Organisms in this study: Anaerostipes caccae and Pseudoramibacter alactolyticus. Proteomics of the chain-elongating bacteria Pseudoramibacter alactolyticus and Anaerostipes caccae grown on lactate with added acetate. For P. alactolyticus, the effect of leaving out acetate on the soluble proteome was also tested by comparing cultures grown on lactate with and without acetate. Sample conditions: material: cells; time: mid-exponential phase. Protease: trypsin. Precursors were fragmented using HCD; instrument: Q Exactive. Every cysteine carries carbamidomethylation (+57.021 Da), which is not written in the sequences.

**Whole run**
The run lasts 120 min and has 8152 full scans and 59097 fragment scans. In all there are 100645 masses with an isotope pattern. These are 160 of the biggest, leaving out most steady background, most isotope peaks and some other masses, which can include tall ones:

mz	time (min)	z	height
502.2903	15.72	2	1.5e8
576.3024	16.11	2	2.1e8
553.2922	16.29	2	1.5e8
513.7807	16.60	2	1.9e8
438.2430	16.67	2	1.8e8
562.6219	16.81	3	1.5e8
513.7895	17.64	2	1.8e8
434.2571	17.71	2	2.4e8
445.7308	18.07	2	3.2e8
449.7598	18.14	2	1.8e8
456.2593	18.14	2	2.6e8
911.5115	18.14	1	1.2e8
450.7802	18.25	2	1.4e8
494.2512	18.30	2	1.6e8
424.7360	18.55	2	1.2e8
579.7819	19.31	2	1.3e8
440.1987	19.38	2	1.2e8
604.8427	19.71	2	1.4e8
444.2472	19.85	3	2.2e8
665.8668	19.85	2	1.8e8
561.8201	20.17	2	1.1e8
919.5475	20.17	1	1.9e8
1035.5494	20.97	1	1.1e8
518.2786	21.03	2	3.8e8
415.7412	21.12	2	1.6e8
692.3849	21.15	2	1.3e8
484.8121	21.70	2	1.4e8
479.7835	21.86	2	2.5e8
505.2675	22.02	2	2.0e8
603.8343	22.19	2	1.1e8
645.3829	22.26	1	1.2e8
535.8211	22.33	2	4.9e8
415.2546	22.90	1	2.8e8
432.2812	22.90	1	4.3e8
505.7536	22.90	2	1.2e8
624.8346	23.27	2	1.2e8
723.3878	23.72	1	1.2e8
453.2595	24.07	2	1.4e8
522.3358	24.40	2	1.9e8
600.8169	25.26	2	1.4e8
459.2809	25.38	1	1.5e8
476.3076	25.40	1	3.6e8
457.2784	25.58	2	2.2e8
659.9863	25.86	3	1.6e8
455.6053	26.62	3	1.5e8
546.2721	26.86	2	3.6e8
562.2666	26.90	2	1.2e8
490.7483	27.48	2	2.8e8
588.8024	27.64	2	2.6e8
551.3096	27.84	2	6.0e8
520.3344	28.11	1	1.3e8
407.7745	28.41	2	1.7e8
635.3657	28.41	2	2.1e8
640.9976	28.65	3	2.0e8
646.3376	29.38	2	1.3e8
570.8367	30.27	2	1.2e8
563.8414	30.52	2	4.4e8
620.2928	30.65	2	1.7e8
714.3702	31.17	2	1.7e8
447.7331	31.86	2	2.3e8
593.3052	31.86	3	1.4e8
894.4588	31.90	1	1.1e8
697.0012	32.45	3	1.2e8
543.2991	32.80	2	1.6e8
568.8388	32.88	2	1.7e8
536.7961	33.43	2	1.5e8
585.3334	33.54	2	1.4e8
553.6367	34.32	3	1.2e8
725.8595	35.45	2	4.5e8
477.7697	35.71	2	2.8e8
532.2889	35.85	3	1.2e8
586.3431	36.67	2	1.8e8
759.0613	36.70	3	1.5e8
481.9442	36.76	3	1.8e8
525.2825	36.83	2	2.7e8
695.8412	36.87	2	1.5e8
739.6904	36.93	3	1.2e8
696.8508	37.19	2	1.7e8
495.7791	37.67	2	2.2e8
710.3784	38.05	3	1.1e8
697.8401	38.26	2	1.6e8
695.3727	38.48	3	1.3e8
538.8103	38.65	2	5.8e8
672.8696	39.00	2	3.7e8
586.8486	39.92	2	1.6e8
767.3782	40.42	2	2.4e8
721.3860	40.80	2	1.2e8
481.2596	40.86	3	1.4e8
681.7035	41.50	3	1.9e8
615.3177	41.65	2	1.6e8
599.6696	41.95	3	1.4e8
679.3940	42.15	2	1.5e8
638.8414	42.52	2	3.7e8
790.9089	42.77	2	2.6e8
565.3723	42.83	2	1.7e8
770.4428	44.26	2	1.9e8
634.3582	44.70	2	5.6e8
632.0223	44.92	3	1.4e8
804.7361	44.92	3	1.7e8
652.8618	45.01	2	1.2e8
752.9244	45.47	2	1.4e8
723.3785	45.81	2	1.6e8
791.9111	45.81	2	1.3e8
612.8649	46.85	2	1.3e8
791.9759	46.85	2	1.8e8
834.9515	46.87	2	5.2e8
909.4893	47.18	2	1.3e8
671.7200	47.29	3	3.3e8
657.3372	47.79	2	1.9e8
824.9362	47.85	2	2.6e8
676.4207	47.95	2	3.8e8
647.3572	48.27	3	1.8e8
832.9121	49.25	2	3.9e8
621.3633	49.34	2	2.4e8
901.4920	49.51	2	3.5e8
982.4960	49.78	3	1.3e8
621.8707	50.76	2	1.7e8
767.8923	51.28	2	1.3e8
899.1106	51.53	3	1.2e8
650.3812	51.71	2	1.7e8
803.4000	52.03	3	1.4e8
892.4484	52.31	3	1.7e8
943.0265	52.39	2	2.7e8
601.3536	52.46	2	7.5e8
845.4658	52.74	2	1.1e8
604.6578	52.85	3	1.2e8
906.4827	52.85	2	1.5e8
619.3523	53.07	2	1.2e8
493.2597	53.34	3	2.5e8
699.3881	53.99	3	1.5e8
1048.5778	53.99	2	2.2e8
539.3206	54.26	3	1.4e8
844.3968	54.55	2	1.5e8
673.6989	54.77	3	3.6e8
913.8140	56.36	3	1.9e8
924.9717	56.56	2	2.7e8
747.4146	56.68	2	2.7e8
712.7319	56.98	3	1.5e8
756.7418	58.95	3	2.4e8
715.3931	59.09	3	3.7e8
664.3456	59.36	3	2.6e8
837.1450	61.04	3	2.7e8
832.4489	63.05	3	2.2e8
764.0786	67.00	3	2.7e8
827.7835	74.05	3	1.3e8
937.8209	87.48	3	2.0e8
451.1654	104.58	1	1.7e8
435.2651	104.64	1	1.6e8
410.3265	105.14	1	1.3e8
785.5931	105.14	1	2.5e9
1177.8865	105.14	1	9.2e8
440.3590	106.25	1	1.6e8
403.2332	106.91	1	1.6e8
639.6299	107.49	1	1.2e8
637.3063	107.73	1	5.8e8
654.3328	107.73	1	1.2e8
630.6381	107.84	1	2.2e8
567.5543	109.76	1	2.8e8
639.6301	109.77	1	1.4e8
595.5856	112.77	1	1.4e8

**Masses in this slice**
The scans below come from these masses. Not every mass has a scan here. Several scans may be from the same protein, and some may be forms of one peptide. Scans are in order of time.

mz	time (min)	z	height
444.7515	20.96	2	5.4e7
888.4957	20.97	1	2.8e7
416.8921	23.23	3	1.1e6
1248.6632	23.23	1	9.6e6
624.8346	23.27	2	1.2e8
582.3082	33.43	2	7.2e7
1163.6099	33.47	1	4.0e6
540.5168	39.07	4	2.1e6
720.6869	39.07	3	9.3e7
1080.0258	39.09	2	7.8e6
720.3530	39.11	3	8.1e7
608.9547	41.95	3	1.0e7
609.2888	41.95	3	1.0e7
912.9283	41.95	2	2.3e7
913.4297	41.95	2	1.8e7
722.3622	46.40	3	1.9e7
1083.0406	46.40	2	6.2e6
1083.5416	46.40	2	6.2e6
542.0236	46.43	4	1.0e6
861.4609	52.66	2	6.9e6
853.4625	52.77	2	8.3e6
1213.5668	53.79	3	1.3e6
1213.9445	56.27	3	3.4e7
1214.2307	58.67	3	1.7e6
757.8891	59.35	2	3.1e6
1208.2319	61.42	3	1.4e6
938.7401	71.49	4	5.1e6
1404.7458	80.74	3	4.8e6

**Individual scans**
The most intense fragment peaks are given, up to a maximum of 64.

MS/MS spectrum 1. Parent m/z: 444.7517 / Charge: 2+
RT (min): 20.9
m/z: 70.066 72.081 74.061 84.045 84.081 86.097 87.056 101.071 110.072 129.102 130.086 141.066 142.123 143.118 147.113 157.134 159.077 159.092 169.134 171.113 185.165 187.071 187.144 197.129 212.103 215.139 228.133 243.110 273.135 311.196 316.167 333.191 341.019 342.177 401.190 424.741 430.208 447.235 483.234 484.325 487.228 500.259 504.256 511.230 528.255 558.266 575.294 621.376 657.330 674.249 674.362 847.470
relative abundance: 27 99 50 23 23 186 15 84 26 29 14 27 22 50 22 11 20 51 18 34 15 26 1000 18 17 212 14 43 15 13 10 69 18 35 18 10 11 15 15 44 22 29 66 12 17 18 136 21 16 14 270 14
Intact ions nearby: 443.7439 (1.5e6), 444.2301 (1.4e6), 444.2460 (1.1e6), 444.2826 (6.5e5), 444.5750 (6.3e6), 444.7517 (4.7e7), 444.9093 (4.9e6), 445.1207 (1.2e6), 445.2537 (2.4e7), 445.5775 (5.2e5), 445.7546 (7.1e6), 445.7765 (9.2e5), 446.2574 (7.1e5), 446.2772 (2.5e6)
Interpreted peaks: 147.113 [y1], 333.191 [y2], 447.235 [y3], 504.256 [y4], 575.294 [y5], 674.362 [y6], 215.139 [b2], 129.102 [y1-H2O], 130.086 [y1-NH3], 316.167 [y2-NH3], 430.208 [y3-NH3], 487.228 [y4-NH3], 558.266 [y5-NH3], 657.330 [y6-NH3], 197.129 [b2-H2O], 74.061 [a1], 187.144 [a2], 143.118 [internal VA-CO], 171.113 [internal VA], 228.133 [internal VAG], 243.110 [internal AGN], 342.177 [internal VAGN], 72.081 [Imm-V], 84.081 [Imm-K-NH3], 86.097 [Imm-L/I], 87.056 [Imm-N], 159.092 [Imm-W]
Assignment: TIVAGNWK
Probability: 99%

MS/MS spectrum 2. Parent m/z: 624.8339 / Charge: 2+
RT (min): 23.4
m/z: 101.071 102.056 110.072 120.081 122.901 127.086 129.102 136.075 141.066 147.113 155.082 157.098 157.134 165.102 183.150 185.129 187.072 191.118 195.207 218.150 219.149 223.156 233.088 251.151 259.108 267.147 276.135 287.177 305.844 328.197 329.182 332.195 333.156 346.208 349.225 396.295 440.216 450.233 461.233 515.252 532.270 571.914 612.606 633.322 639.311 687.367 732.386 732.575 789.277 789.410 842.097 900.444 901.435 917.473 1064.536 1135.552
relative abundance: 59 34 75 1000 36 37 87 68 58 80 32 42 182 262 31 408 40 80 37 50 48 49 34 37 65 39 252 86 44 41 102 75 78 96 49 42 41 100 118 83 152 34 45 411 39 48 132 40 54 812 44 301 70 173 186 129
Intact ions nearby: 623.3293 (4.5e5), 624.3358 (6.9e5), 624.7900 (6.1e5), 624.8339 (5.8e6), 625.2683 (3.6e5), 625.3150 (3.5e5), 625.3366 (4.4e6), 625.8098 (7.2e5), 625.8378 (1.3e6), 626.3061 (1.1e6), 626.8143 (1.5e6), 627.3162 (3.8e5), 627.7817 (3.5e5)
Interpreted peaks: 147.113 [y1], 218.150 [y2], 346.208 [y3], 461.233 [y4], 532.270 [y5], 633.322 [y6], 732.386 [y7], 789.410 [y8], 917.473 [y9], 1064.536 [y10], 1135.552 [y11], 185.129 [b2], 332.195 [b3], 129.102 [y1-H2O], 328.197 [y3-H2O], 329.182 [y3-NH3], 515.252 [y5-NH3], 900.444 [y9-NH3], 450.233 [y9-H2O++], 157.134 [a2], 157.098 [internal GV], 187.072 [internal AD], 276.135 [internal FQ], 333.156 [internal FQG], 101.071 [Imm-Q], 120.081 [Imm-F]
Assignment: IAFQGVTADQAK
Probability: 99%

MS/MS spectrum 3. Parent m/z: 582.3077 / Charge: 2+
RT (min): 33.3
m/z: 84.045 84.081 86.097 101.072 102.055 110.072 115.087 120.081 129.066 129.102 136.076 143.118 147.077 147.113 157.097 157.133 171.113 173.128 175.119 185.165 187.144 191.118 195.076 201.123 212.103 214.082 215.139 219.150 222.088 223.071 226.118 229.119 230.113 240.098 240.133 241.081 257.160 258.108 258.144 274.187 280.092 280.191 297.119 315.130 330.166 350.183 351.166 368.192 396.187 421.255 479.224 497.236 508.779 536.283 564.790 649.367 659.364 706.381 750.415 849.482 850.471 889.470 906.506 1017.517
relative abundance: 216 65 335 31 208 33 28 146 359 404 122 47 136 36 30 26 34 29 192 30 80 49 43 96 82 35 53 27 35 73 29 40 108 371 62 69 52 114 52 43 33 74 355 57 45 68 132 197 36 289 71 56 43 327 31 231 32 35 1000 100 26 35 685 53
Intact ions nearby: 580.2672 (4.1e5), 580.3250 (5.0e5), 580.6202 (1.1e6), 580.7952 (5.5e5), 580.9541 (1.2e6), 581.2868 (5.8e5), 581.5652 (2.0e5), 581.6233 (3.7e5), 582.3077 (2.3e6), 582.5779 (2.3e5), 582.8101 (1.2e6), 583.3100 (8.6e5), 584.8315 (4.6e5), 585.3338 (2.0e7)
Interpreted peaks: 175.119 [y1], 274.187 [y2], 421.255 [y3], 536.283 [y4], 649.367 [y5], 750.415 [y6], 849.482 [y7], 906.506 [y8], 258.108 [b2], 315.130 [b3], 257.160 [y2-NH3], 889.470 [y8-NH3], 508.779 [y9-H2O++], 240.098 [b2-H2O], 241.081 [b2-NH3], 297.119 [b3-H2O], 396.187 [b4-H2O], 497.236 [b5-H2O], 102.055 [a1], 230.113 [a2], 129.102 [internal GV-CO], 157.097 [internal GV], 173.128 [internal VT-CO], 187.144 [internal TI-CO], 201.123 [internal VT], 215.139 [internal TI], 229.119 [internal ID], 240.133 [internal GVT-H2O], 258.144 [internal GVT], 330.166 [internal TID], 84.045 [Imm-E-H2O], 86.097 [Imm-L/I], 101.072 [Imm-Q], 120.081 [Imm-F]
Assignment: EQGVTIDFVR
Probability: 99%

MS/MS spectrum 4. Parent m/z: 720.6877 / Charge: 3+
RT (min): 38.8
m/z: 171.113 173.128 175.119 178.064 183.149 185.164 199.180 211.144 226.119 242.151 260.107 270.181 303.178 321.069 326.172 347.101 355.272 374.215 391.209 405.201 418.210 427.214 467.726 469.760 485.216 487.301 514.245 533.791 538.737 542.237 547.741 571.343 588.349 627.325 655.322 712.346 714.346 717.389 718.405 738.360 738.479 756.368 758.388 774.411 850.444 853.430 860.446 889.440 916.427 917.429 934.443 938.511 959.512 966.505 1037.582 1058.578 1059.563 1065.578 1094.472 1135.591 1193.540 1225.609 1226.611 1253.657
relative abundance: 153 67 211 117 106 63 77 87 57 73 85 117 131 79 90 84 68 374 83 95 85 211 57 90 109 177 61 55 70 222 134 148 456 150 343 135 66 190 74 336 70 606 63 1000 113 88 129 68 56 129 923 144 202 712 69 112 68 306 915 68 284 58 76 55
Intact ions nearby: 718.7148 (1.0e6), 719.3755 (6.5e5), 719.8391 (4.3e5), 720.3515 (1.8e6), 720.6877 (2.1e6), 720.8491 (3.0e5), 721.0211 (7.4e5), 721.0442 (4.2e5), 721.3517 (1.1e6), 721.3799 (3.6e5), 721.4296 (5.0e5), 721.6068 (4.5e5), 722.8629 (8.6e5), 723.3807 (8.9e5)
Interpreted peaks: 175.119 [y1], 303.178 [y2], 374.215 [y3], 487.301 [y4], 588.349 [y5], 717.389 [y6], 774.411 [y7], 934.443 [y8], 467.726 [y8++], 1094.472 [y9], 547.741 [y9++], 1193.540 [y10], 485.216 [b4], 542.237 [b5], 655.322 [b6], 756.368 [b7], 427.214 [b8++], 966.505 [b9], 1065.578 [b10], 1225.609 [b11], 916.427 [y8-H2O], 538.737 [y9-H2O++], 738.360 [b7-H2O], 418.210 [b8-H2O++], 514.245 [a5], 627.325 [a6], 938.511 [a9], 1037.582 [a10], 714.346 [precursor-H2O+++], 171.113 [internal GI], 183.149 [internal PI-CO], 211.144 [internal PI], 260.107 [internal VC], 321.069 [internal CC], 347.101 [internal CGE], 917.429 [y8-H2O 13C], 1226.611 [b11 13C]
Assignment: AFEHGITPIVCCGETLAQR via the M+1 peak
Probability: 99%

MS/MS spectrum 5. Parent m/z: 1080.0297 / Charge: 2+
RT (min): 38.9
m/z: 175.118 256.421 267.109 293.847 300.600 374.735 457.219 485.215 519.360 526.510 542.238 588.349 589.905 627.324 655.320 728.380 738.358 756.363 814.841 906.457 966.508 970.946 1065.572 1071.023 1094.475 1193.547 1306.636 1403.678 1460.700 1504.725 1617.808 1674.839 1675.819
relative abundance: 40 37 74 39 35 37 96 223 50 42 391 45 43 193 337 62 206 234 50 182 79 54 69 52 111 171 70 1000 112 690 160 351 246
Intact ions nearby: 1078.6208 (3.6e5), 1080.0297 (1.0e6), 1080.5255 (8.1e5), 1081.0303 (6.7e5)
Interpreted peaks: 175.118 [y1], 588.349 [y5], 1094.475 [y9], 1193.547 [y10], 1306.636 [y11], 1403.678 [y12], 1504.725 [y13], 1617.808 [y14], 1674.839 [y15], 906.457 [y16++], 485.215 [b4], 542.238 [b5], 655.320 [b6], 756.363 [b7], 966.508 [b9], 1065.572 [b10], 738.358 [b7-H2O], 457.219 [a4], 627.324 [a6], 1071.023 [precursor-H2O++], 267.109 [internal EH]
Assignment: AFEHGITPIVCCGETLAQR
Probability: 99%

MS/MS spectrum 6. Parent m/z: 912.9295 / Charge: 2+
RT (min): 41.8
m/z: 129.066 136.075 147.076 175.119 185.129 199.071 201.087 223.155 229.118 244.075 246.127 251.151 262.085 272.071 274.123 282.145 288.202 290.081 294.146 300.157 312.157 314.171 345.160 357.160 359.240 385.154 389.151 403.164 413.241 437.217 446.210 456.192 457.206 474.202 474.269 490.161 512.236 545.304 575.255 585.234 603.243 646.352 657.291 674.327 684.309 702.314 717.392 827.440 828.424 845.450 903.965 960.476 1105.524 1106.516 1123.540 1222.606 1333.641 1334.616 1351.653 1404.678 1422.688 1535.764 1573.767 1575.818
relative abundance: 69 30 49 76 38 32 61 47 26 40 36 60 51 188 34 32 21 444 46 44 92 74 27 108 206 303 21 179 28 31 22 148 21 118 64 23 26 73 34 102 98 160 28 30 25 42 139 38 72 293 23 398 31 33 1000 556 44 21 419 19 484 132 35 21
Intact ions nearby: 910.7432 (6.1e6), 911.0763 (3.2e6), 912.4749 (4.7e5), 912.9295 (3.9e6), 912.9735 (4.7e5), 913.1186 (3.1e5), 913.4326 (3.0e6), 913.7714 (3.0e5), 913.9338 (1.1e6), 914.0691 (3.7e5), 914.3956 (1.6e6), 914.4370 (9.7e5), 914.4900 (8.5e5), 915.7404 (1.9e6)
Interpreted peaks: 175.119 [y1], 288.202 [y2], 359.240 [y3], 474.269 [y4], 545.304 [y5], 646.352 [y6], 717.392 [y7], 845.450 [y8], 960.476 [y9], 1123.540 [y10], 1222.606 [y11], 1351.653 [y12], 1422.688 [y13], 1535.764 [y14], 290.081 [b2], 403.164 [b3], 474.202 [b4], 603.243 [b5], 702.314 [b6], 827.440 [y8-H2O], 828.424 [y8-NH3], 1105.524 [y10-H2O], 1106.516 [y10-NH3], 1333.641 [y12-H2O], 1334.616 [y12-NH3], 1404.678 [y13-H2O], 272.071 [b2-H2O], 385.154 [b3-H2O], 456.192 [b4-H2O], 585.234 [b5-H2O], 684.309 [b6-H2O], 262.085 [a2], 446.210 [a4], 185.129 [internal IA], 201.087 [internal AE], 229.118 [internal EV], 246.127 [internal CI-CO], 274.123 [internal CI], 282.145 [internal AEV-H2O], 300.157 [internal AEV], 314.171 [internal IAE], 345.160 [internal CIA], 413.241 [internal IAEV], 136.075 [Imm-Y]
Assignment: ECIAEVYDQATADAIR
Probability: 99%

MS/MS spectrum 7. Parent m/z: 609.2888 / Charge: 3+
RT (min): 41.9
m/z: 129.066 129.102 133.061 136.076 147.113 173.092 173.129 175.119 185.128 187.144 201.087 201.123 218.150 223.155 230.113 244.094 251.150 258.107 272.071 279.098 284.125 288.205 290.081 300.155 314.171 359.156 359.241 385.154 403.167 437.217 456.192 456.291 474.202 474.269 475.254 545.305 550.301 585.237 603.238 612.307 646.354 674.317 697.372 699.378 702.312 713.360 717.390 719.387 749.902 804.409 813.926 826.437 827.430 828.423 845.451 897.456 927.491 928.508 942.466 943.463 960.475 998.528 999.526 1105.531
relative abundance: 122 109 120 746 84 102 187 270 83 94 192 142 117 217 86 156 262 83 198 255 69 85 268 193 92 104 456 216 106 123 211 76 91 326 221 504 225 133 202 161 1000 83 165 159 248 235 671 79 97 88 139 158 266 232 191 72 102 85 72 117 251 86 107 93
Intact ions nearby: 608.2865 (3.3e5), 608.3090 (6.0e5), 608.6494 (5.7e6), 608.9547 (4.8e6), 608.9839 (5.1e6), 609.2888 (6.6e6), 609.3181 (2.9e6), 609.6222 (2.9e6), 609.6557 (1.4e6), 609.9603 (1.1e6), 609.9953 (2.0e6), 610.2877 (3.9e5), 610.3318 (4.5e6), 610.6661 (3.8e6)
Interpreted peaks: 175.119 [y1], 288.205 [y2], 359.241 [y3], 474.269 [y4], 545.305 [y5], 646.354 [y6], 717.390 [y7], 845.451 [y8], 960.475 [y9], 290.081 [b2], 403.167 [b3], 474.202 [b4], 603.238 [b5], 702.312 [b6], 699.378 [y7-H2O], 827.430 [y8-H2O], 828.423 [y8-NH3], 942.466 [y9-H2O], 1105.531 [y10-H2O], 272.071 [b2-H2O], 385.154 [b3-H2O], 456.192 [b4-H2O], 585.237 [b5-H2O], 674.317 [a6], 173.092 [internal AT], 185.128 [internal IA], 201.087 [internal AE], 244.094 [internal DQ], 258.107 [internal ADA], 279.098 [internal YD], 300.155 [internal AEV], 314.171 [internal IAE], 359.156 [internal ATAD], 136.076 [Imm-Y], 943.463 [y9-H2O 13C]
Assignment: ECIAEVYDQATADAIR via the M+1 peak
Probability: 99%

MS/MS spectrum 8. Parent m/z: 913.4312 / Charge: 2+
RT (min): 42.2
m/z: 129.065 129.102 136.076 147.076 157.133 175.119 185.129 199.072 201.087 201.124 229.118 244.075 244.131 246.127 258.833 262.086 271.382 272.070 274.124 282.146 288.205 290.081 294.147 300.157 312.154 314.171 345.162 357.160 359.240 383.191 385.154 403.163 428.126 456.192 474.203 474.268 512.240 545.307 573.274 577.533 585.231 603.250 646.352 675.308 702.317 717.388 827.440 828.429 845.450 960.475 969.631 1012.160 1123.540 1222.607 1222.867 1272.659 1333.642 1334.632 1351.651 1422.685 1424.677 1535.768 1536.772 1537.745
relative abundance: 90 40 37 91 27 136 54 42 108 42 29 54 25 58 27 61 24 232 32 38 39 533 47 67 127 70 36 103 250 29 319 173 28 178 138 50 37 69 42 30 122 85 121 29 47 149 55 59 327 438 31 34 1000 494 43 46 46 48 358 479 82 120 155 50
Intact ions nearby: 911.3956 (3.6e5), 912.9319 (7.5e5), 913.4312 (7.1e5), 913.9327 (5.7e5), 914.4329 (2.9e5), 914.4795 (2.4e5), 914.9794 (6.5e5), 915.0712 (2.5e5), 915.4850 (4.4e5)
Interpreted peaks: 175.119 [y1], 288.205 [y2], 359.240 [y3], 474.268 [y4], 545.307 [y5], 646.352 [y6], 717.388 [y7], 845.450 [y8], 960.475 [y9], 1123.540 [y10], 1222.607 [y11], 1351.651 [y12], 1422.685 [y13], 1535.768 [y14], 290.081 [b2], 403.163 [b3], 474.203 [b4], 603.250 [b5], 702.317 [b6], 827.440 [y8-H2O], 828.429 [y8-NH3], 1333.642 [y12-H2O], 1334.632 [y12-NH3], 272.070 [b2-H2O], 385.154 [b3-H2O], 456.192 [b4-H2O], 585.231 [b5-H2O], 262.086 [a2], 157.133 [internal IA-CO], 185.129 [internal IA], 201.087 [internal AE], 201.124 [internal EV-CO], 229.118 [internal EV], 244.131 [internal ATA], 246.127 [internal CI-CO], 274.124 [internal CI], 282.146 [internal AEV-H2O], 300.157 [internal AEV], 314.171 [internal IAE], 345.162 [internal CIA], 136.076 [Imm-Y], 1536.772 [y14 13C]
Assignment: ECIAEVYDQATADAIR via the M+1 peak
Probability: 99%

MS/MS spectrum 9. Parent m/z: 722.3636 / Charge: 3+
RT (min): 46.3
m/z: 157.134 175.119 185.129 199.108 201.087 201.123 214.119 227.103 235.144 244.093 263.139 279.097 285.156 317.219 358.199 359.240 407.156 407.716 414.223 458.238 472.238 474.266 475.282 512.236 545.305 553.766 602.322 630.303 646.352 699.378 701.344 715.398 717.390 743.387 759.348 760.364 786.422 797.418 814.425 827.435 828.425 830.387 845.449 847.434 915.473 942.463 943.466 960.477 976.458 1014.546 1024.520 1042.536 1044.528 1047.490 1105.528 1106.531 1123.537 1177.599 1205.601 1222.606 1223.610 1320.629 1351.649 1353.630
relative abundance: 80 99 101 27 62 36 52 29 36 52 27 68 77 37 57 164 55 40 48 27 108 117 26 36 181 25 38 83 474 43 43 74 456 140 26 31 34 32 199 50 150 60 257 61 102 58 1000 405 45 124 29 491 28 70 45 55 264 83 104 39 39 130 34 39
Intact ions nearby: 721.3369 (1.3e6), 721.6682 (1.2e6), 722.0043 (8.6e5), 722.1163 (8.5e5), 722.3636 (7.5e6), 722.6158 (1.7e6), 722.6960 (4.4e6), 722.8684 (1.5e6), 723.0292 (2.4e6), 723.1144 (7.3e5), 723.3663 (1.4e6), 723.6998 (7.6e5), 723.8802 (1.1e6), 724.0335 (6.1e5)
Compared with scan 6, this peptide measures about 340.22 Da heavier. Recurring here: that scan's y5, y6, y7, y8, y9, y10, y11 and y12. Moved by the same mass: scan 6's b2 to 630.303 (b5 here), b3 to 743.387 (b6 here), b4 to 814.425 (b7 here), b5 to 943.466 (b8 here), b6 to 1042.536 (b9 here).
Interpreted peaks: 175.119 [y1], 359.240 [y3], 474.266 [y4], 545.305 [y5], 646.352 [y6], 717.390 [y7], 845.449 [y8], 960.477 [y9], 1123.537 [y10], 1222.606 [y11], 1351.649 [y12], 185.129 [b2], 630.303 [b5], 743.387 [b6], 814.425 [b7], 407.716 [b7++], 943.466 [b8], 472.238 [b8++], 1042.536 [b9], 1205.601 [b10], 1320.629 [b11], 760.364 [b13++], 699.378 [y7-H2O], 827.435 [y8-H2O], 828.425 [y8-NH3], 414.223 [y8-H2O++], 942.463 [y9-H2O], 1105.528 [y10-H2O], 553.766 [y10-NH3++], 1024.520 [b9-H2O], 157.134 [a2], 715.398 [a6], 915.473 [a8], 1014.546 [a9], 1177.599 [a10], 201.087 [internal AE], 235.144 [internal VY-CO], 244.093 [internal DQ], 263.139 [internal VY], 279.097 [internal YD], 407.156 [internal YDQ], 1106.531 [y10-H2O 13C], 1223.610 [y11 13C]
Assignment: AIRECIAEVYDQATADAIR
Probability: 99%

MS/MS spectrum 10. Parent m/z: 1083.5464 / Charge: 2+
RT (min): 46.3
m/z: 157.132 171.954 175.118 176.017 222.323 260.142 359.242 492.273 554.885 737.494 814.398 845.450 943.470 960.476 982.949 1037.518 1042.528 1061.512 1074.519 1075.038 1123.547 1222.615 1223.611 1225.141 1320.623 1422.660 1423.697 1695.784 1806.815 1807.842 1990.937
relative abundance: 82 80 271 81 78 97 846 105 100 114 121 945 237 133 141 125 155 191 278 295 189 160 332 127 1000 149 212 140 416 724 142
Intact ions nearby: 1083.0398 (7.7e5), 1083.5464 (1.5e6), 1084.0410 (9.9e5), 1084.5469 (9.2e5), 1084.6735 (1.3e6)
Interpreted peaks: 175.118 [y1], 359.242 [y3], 845.450 [y8], 960.476 [y9], 1123.547 [y10], 1222.615 [y11], 1422.660 [y13], 1695.784 [y15], 943.470 [b8], 1042.528 [b9], 1320.623 [b11], 1806.815 [b16], 1990.937 [b18], 1807.842 [y16-NH3], 157.132 [a2], 1074.519 [precursor-NH3++], 1223.611 [y11 13C]
Assignment: AIRECIAEVYDQATADAIR via the M+1 peak
Probability: 90%

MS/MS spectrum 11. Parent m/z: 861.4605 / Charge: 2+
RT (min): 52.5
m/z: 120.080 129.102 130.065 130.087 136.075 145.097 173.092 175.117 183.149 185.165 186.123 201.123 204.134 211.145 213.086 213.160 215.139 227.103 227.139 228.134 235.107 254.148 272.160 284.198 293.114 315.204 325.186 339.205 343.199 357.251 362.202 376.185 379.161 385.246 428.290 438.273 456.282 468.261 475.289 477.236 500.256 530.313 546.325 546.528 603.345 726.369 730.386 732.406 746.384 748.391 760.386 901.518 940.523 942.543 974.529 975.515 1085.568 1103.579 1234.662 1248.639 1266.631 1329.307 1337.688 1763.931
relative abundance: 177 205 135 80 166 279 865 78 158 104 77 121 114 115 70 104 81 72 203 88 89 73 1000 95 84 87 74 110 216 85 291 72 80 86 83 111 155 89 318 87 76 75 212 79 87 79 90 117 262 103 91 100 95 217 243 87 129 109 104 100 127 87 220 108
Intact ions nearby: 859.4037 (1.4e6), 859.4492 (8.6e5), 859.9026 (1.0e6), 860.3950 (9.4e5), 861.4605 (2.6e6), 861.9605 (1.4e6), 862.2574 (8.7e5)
Interpreted peaks: 204.134 [y2], 362.202 [y4], 475.289 [y5], 546.325 [y6], 974.529 [y9], 1103.579 [y10], 1266.631 [y11], 1337.688 [y12], 173.092 [b2], 272.160 [b3], 385.246 [b4], 456.282 [b5], 748.391 [b7], 129.102 [y1-H2O], 130.087 [y1-NH3], 186.123 [y2-H2O], 746.384 [y7-H2O], 1085.568 [y10-H2O], 1248.639 [y11-H2O], 254.148 [b3-H2O], 438.273 [b5-H2O], 730.386 [b7-H2O], 940.523 [b9-H2O], 145.097 [a2], 357.251 [a4], 428.290 [a5], 183.149 [internal PI-CO], 185.165 [internal VI-CO], 211.145 [internal PI], 213.160 [internal VI], 227.103 [internal EP], 235.107 [internal AY], 284.198 [internal AVI], 293.114 [internal YE], 343.199 [internal AIGT], 477.236 [internal IAYE], 136.075 [Imm-Y]
Assignment: TAVIAYEPIW[+31.9898]AIGTGK
Probability: 55%

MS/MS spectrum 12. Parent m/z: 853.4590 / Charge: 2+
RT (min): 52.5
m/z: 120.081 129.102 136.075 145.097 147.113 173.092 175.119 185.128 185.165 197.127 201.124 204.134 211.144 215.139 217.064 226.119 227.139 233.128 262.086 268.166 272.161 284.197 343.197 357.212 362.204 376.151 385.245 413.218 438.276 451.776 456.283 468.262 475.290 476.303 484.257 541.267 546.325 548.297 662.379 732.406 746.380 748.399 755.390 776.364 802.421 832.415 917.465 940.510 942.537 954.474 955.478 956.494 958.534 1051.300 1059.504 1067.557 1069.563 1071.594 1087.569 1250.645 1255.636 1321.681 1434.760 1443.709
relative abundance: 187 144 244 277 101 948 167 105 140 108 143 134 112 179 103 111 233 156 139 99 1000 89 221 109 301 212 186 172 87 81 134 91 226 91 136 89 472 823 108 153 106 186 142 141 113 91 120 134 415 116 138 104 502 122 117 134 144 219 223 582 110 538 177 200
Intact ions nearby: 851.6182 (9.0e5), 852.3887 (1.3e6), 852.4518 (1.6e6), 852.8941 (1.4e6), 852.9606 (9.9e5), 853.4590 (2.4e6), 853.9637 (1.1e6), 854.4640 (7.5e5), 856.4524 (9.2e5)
Interpreted peaks: 147.113 [y1], 204.134 [y2], 362.204 [y4], 475.290 [y5], 546.325 [y6], 732.406 [y7], 958.534 [y9], 1087.569 [y10], 1250.645 [y11], 1321.681 [y12], 1434.760 [y13], 173.092 [b2], 272.161 [b3], 385.245 [b4], 456.283 [b5], 748.399 [b7], 129.102 [y1-H2O], 1069.563 [y10-H2O], 438.276 [b5-H2O], 145.097 [a2], 185.128 [internal IA], 227.139 [internal P[+15.9949]I], 284.197 [internal AVI], 343.197 [internal AIGT], 413.218 [internal P[+15.9949]IW], 484.257 [internal P[+15.9949]IWA], 136.075 [Imm-Y]
Assignment: TAVIAYEP[+15.9949]IWAIGTGK
Probability: 50%
Could also be: TAVIAYEPIW[+15.9949]AIGTGK [20%]
Positional isomers that this scan does not fully resolve.

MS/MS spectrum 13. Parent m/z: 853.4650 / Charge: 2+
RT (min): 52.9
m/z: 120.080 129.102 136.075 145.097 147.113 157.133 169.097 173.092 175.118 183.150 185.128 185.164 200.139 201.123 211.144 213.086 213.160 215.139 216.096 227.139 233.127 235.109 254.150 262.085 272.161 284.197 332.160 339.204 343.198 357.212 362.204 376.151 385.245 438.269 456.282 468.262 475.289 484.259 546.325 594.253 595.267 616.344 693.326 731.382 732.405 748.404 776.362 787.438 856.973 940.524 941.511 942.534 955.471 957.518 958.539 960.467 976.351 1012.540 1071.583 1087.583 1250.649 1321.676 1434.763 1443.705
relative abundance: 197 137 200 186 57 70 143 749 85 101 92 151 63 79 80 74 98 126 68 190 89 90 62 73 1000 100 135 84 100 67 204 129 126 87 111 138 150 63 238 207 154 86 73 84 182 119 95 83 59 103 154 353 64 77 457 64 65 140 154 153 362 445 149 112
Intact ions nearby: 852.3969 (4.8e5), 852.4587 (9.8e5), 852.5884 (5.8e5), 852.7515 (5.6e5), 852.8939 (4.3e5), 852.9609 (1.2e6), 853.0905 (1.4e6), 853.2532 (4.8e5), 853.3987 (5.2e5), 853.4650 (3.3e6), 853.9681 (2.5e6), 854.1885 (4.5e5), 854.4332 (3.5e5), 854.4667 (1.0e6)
Interpreted peaks: 147.113 [y1], 362.204 [y4], 475.289 [y5], 546.325 [y6], 732.405 [y7], 958.539 [y9], 1087.583 [y10], 1250.649 [y11], 1321.676 [y12], 1434.763 [y13], 173.092 [b2], 272.161 [b3], 385.245 [b4], 456.282 [b5], 129.102 [y1-H2O], 940.524 [y9-H2O], 941.511 [y9-NH3], 254.150 [b3-H2O], 438.269 [b5-H2O], 145.097 [a2], 157.133 [internal IA-CO], 185.128 [internal IA], 185.164 [internal VI-CO], 213.160 [internal VI], 216.096 [internal GTG], 227.139 [internal P[+15.9949]I], 235.109 [internal AY], 284.197 [internal AVI], 343.198 [internal AIGT], 484.259 [internal P[+15.9949]IWA], 136.075 [Imm-Y]
Assignment: TAVIAYEP[+15.9949]IWAIGTGK
Probability: 40%
Could also be: TAVIAYEPIW[+15.9949]AIGTGK [30%]
Positional isomers that this scan does not fully resolve.

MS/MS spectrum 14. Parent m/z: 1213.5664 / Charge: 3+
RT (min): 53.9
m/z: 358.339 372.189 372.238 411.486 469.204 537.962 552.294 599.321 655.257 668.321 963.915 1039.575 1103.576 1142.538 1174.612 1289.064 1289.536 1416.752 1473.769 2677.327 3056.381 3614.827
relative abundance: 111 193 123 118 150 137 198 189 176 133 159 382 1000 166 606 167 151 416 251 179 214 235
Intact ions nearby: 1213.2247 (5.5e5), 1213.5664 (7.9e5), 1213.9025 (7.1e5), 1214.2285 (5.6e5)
Interpreted peaks: 1103.576 [y10], 552.294 [y10++], 1174.612 [y11], 1416.752 [y13], 1473.769 [y14], 372.189 [b4], 599.321 [b6], 469.204 [b5-NH3]
Assignment: GSNINIGAENMYYEESGAYTGEIAPNM[+15.9949]LTDLGVK via the M+1 peak
Probability: 55%

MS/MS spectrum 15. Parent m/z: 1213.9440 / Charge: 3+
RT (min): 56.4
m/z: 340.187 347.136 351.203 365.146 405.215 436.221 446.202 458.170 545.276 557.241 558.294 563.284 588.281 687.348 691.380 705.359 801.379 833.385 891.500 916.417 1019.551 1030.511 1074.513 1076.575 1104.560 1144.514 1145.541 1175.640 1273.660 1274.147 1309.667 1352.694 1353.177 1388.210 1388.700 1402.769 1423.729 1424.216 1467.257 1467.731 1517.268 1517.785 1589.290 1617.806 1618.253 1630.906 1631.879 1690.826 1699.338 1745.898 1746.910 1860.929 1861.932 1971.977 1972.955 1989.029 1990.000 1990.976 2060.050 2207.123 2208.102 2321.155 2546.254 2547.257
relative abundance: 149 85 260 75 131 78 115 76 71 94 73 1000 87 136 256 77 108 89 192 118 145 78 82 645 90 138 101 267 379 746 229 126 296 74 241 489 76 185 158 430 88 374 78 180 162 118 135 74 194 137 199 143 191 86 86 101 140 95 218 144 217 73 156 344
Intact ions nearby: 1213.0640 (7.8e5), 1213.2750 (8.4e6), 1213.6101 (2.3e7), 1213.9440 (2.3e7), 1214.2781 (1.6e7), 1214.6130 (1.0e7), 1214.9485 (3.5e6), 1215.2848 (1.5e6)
Interpreted peaks: 351.203 [y3], 563.284 [y5], 691.380 [y6], 891.500 [y8], 1019.551 [y10], 1076.575 [y11], 1175.640 [y12], 1402.769 [y15], 1517.785 [y16], 1630.906 [y17], 1745.898 [y18], 1860.929 [y19], 1990.000 [y20], 2208.102 [y22], 1104.560 [y22++], 2321.155 [y23], 2547.257 [y25], 1274.147 [y25++], 1309.667 [y26++], 1353.177 [y27++], 1388.700 [y28++], 1424.216 [y29++], 1467.731 [y30++], 1517.268 [y31++], 1589.290 [y33++], 1617.806 [y34++], 1699.338 [y35++], 405.215 [b3], 705.359 [b7], 545.276 [y5-H2O], 1971.977 [y20-H2O], 1972.955 [y20-NH3], 1690.826 [y35-NH3++], 588.281 [b6-H2O], 687.348 [b7-H2O], 1074.513 [b12-H2O], 340.187 [internal PEL], 365.146 [internal YGGS], 558.294 [internal PELFA], 1746.910 [y18 13C], 1861.932 [y19 13C]
Assignment: IQYGGSVSAASAPELFAQ[+0.9840]DDIDGGLVGGASLKPDFGK via the M+1 peak
Probability: 90%

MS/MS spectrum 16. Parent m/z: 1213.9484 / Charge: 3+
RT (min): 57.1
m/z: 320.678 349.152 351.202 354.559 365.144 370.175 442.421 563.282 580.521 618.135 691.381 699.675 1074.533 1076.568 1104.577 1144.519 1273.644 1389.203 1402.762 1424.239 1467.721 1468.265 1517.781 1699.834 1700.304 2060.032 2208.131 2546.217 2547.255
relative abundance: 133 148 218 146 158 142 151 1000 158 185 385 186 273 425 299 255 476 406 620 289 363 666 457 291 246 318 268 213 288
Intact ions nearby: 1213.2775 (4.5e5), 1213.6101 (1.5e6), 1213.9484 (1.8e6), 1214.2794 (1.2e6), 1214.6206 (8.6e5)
Interpreted peaks: 351.202 [y3], 563.282 [y5], 691.381 [y6], 1076.568 [y11], 1402.762 [y15], 1517.781 [y16], 2060.032 [y21], 1273.644 [y25++], 1074.533 [b12-H2O], 349.152 [internal QYG], 365.144 [internal YGGS]
Assignment: IQYGGSVSAASAPELFAQDDIDGGLVGGASLKPDFGK via the M+2 peak
Probability: 60%

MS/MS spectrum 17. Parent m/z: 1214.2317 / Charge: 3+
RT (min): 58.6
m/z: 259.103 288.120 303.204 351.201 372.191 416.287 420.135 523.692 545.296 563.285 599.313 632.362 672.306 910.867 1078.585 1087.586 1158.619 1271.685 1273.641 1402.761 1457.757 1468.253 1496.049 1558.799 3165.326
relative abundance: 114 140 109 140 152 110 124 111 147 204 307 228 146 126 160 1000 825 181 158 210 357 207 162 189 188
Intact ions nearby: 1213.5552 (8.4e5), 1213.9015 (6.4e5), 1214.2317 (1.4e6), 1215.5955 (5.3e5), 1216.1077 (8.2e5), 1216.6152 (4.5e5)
Interpreted peaks: 303.204 [y3], 416.287 [y4], 632.362 [y6], 1087.586 [y10], 1158.619 [y11], 1271.685 [y12], 1457.757 [y14], 1558.799 [y15], 259.103 [b3], 372.191 [b4], 599.313 [b6], 288.120 [internal TGE], 672.306 [internal PNMLTD]
Assignment: GSNINIGAENM[+15.9949]YYEESGAYTGEIAPNMLTDLGVK via the M+3 peak
Probability: 75%
Could also be: GSNINIGAEN[+0.9840]M[+15.9949]YYEESGAYTGEIAPNMLTDLGVK via the M+2 peak [10%]
Deamidation and a 13C precursor both add about 1 Da.

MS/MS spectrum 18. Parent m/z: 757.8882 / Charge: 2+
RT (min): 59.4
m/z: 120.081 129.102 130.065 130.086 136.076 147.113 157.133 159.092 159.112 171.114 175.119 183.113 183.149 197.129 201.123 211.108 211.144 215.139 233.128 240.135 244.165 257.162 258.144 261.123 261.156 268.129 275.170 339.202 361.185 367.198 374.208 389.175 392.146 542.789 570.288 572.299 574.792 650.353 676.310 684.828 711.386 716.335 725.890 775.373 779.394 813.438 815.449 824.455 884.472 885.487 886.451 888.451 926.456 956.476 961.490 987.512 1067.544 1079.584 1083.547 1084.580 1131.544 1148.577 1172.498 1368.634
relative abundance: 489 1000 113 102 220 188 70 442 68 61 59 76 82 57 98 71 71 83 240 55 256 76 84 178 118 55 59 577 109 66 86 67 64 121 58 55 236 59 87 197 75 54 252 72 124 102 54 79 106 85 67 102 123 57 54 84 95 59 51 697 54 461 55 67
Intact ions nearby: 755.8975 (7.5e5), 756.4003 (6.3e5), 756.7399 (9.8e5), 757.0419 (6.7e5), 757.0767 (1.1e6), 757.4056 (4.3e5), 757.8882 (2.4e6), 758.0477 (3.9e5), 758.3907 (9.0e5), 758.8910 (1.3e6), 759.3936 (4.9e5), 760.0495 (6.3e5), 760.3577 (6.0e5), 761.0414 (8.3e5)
Interpreted peaks: nothing assigned
Assignment: unidentified

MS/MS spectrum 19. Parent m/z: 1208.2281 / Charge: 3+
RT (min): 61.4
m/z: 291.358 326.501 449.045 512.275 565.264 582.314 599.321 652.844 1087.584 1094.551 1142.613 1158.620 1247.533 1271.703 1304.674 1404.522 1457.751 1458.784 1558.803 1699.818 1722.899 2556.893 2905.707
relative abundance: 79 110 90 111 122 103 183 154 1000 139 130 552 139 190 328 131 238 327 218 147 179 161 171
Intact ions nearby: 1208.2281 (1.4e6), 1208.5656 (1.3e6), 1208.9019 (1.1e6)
Interpreted peaks: 1087.584 [y10], 1158.620 [y11], 1271.703 [y12], 1457.751 [y14], 1558.803 [y15], 599.321 [b6], 1247.533 [b12-H2O]
Assignment: GSNINIGAEN[+0.9840]MYYEESGAYTGEIAPNMLTDLGVK
Probability: 30%
Could also be: GSNINIGAENMYYEESGAYTGEIAPNMLTDLGVK via the M+1 peak [15%]; GSN[+0.9840]INIGAENMYYEESGAYTGEIAPNMLTDLGVK [5%]; GSNIN[+0.9840]IGAENMYYEESGAYTGEIAPNMLTDLGVK [5%]
Deamidation and a 13C precursor both add about 1 Da.

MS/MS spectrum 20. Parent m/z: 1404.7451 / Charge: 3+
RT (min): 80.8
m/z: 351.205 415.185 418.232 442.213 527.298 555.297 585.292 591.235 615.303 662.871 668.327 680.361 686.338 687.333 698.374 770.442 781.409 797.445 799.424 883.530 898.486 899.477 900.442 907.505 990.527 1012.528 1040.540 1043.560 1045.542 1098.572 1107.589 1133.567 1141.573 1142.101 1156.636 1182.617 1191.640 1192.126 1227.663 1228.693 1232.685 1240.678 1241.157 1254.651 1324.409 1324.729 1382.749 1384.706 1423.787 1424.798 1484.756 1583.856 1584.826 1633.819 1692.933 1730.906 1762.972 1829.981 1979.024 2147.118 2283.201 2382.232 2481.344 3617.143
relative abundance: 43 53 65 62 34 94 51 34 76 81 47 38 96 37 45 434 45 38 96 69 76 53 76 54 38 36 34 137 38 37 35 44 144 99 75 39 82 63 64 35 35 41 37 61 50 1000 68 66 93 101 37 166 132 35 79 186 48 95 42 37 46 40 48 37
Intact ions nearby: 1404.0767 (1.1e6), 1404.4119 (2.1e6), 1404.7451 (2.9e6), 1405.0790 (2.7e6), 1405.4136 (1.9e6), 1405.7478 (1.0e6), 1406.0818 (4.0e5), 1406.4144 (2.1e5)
Interpreted peaks: 418.232 [y4], 770.442 [y8], 883.530 [y9], 1043.560 [y10], 1156.636 [y11], 1227.663 [y12], 1324.729 [y13], 662.871 [y13++], 1423.787 [y14], 1583.856 [y15], 1730.906 [y16], 1829.981 [y17], 415.185 [b4], 615.303 [b6], 686.338 [b7], 799.424 [b8], 898.486 [b9], 1012.528 [b10], 1141.573 [b11], 1254.651 [b12], 1382.749 [b13], 1762.972 [b17], 1240.678 [b24++], 1107.589 [y21-H2O++], 668.327 [b7-H2O], 781.409 [b8-H2O], 1182.617 [b23-NH3++], 442.213 [internal PAIC], 555.297 [internal PAICI], 585.292 [internal PSETVA], 1424.798 [y14 13C]
Assignment: TPSETVALVNELKPLVASETSDVVFCVPAICIPAAIEAAK via the M+2 peak
Probability: 50%
Could also be: TPSETVALVN[+0.9840]ELKPLVASETSDVVFCVPAICIPAAIEAAK via the M+1 peak [45%]
Deamidation and a 13C precursor both add about 1 Da.

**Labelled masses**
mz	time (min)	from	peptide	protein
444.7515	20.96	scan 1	TIVAGNWK	tpiA
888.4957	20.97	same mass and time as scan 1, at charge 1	TIVAGNWK	tpiA
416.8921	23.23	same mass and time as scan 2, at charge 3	IAFQGVTADQAK	tpiA
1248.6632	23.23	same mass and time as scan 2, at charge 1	IAFQGVTADQAK	tpiA
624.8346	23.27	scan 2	IAFQGVTADQAK	tpiA
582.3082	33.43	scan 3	EQGVTIDFVR	tpiA
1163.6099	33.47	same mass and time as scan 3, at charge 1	EQGVTIDFVR	tpiA
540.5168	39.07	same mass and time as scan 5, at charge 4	AFEHGITPIVCCGETLAQR	tpiA
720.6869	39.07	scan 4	AFEHGITPIVCCGETLAQR via the M+1 peak	tpiA
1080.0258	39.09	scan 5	AFEHGITPIVCCGETLAQR	tpiA
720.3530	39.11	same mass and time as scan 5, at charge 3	AFEHGITPIVCCGETLAQR	tpiA
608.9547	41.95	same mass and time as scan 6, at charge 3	ECIAEVYDQATADAIR	tpiA
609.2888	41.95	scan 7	ECIAEVYDQATADAIR via the M+1 peak	tpiA
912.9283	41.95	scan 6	ECIAEVYDQATADAIR	tpiA
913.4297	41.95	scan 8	ECIAEVYDQATADAIR via the M+1 peak	tpiA
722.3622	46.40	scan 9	AIRECIAEVYDQATADAIR	tpiA
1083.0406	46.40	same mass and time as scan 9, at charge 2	AIRECIAEVYDQATADAIR	tpiA
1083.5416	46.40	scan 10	AIRECIAEVYDQATADAIR via the M+1 peak	tpiA
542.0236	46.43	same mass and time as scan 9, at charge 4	AIRECIAEVYDQATADAIR	tpiA
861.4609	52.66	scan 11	TAVIAYEPIW[+31.9898]AIGTGK (uncertain)	tpiA, if the peptide is right
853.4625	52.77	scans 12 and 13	TAVIAYEP[+15.9949]IWAIGTGK (only a guess)	tpiA, if the peptide is right
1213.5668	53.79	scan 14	GSNINIGAENMYYEESGAYTGEIAPNM[+15.9949]LTDLGVK via the M+1 peak (uncertain)	tpiA, if the peptide is right
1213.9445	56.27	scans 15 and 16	IQYGGSVSAASAPELFAQ[+0.9840]DDIDGGLVGGASLKPDFGK via the M+1 peak	tpiA
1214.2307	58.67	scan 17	GSNINIGAENM[+15.9949]YYEESGAYTGEIAPNMLTDLGVK via the M+3 peak (uncertain)	tpiA
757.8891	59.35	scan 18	no label	-
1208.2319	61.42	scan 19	GSNINIGAEN[+0.9840]MYYEESGAYTGEIAPNMLTDLGVK (only a guess)	tpiA, if the peptide is right
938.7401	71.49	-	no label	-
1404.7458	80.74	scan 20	TPSETVALVNELKPLVASETSDVVFCVPAICIPAAIEAAK via the M+2 peak (uncertain)	tpiA

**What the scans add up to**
- Scans 1, 2, 3, 4, 5, 6, 7, 8, 9, 10, 15, 17 and 20: 9 peptides of Triosephosphate isomerase (tpiA, B0MGD1, Anaerostipes caccae). These scans cover residues 4-11, 15-88, 115-143, 148-159 and 188-243 of its 248 residues. Scans 11, 12, 13, 14, 16 and 19 may belong here too.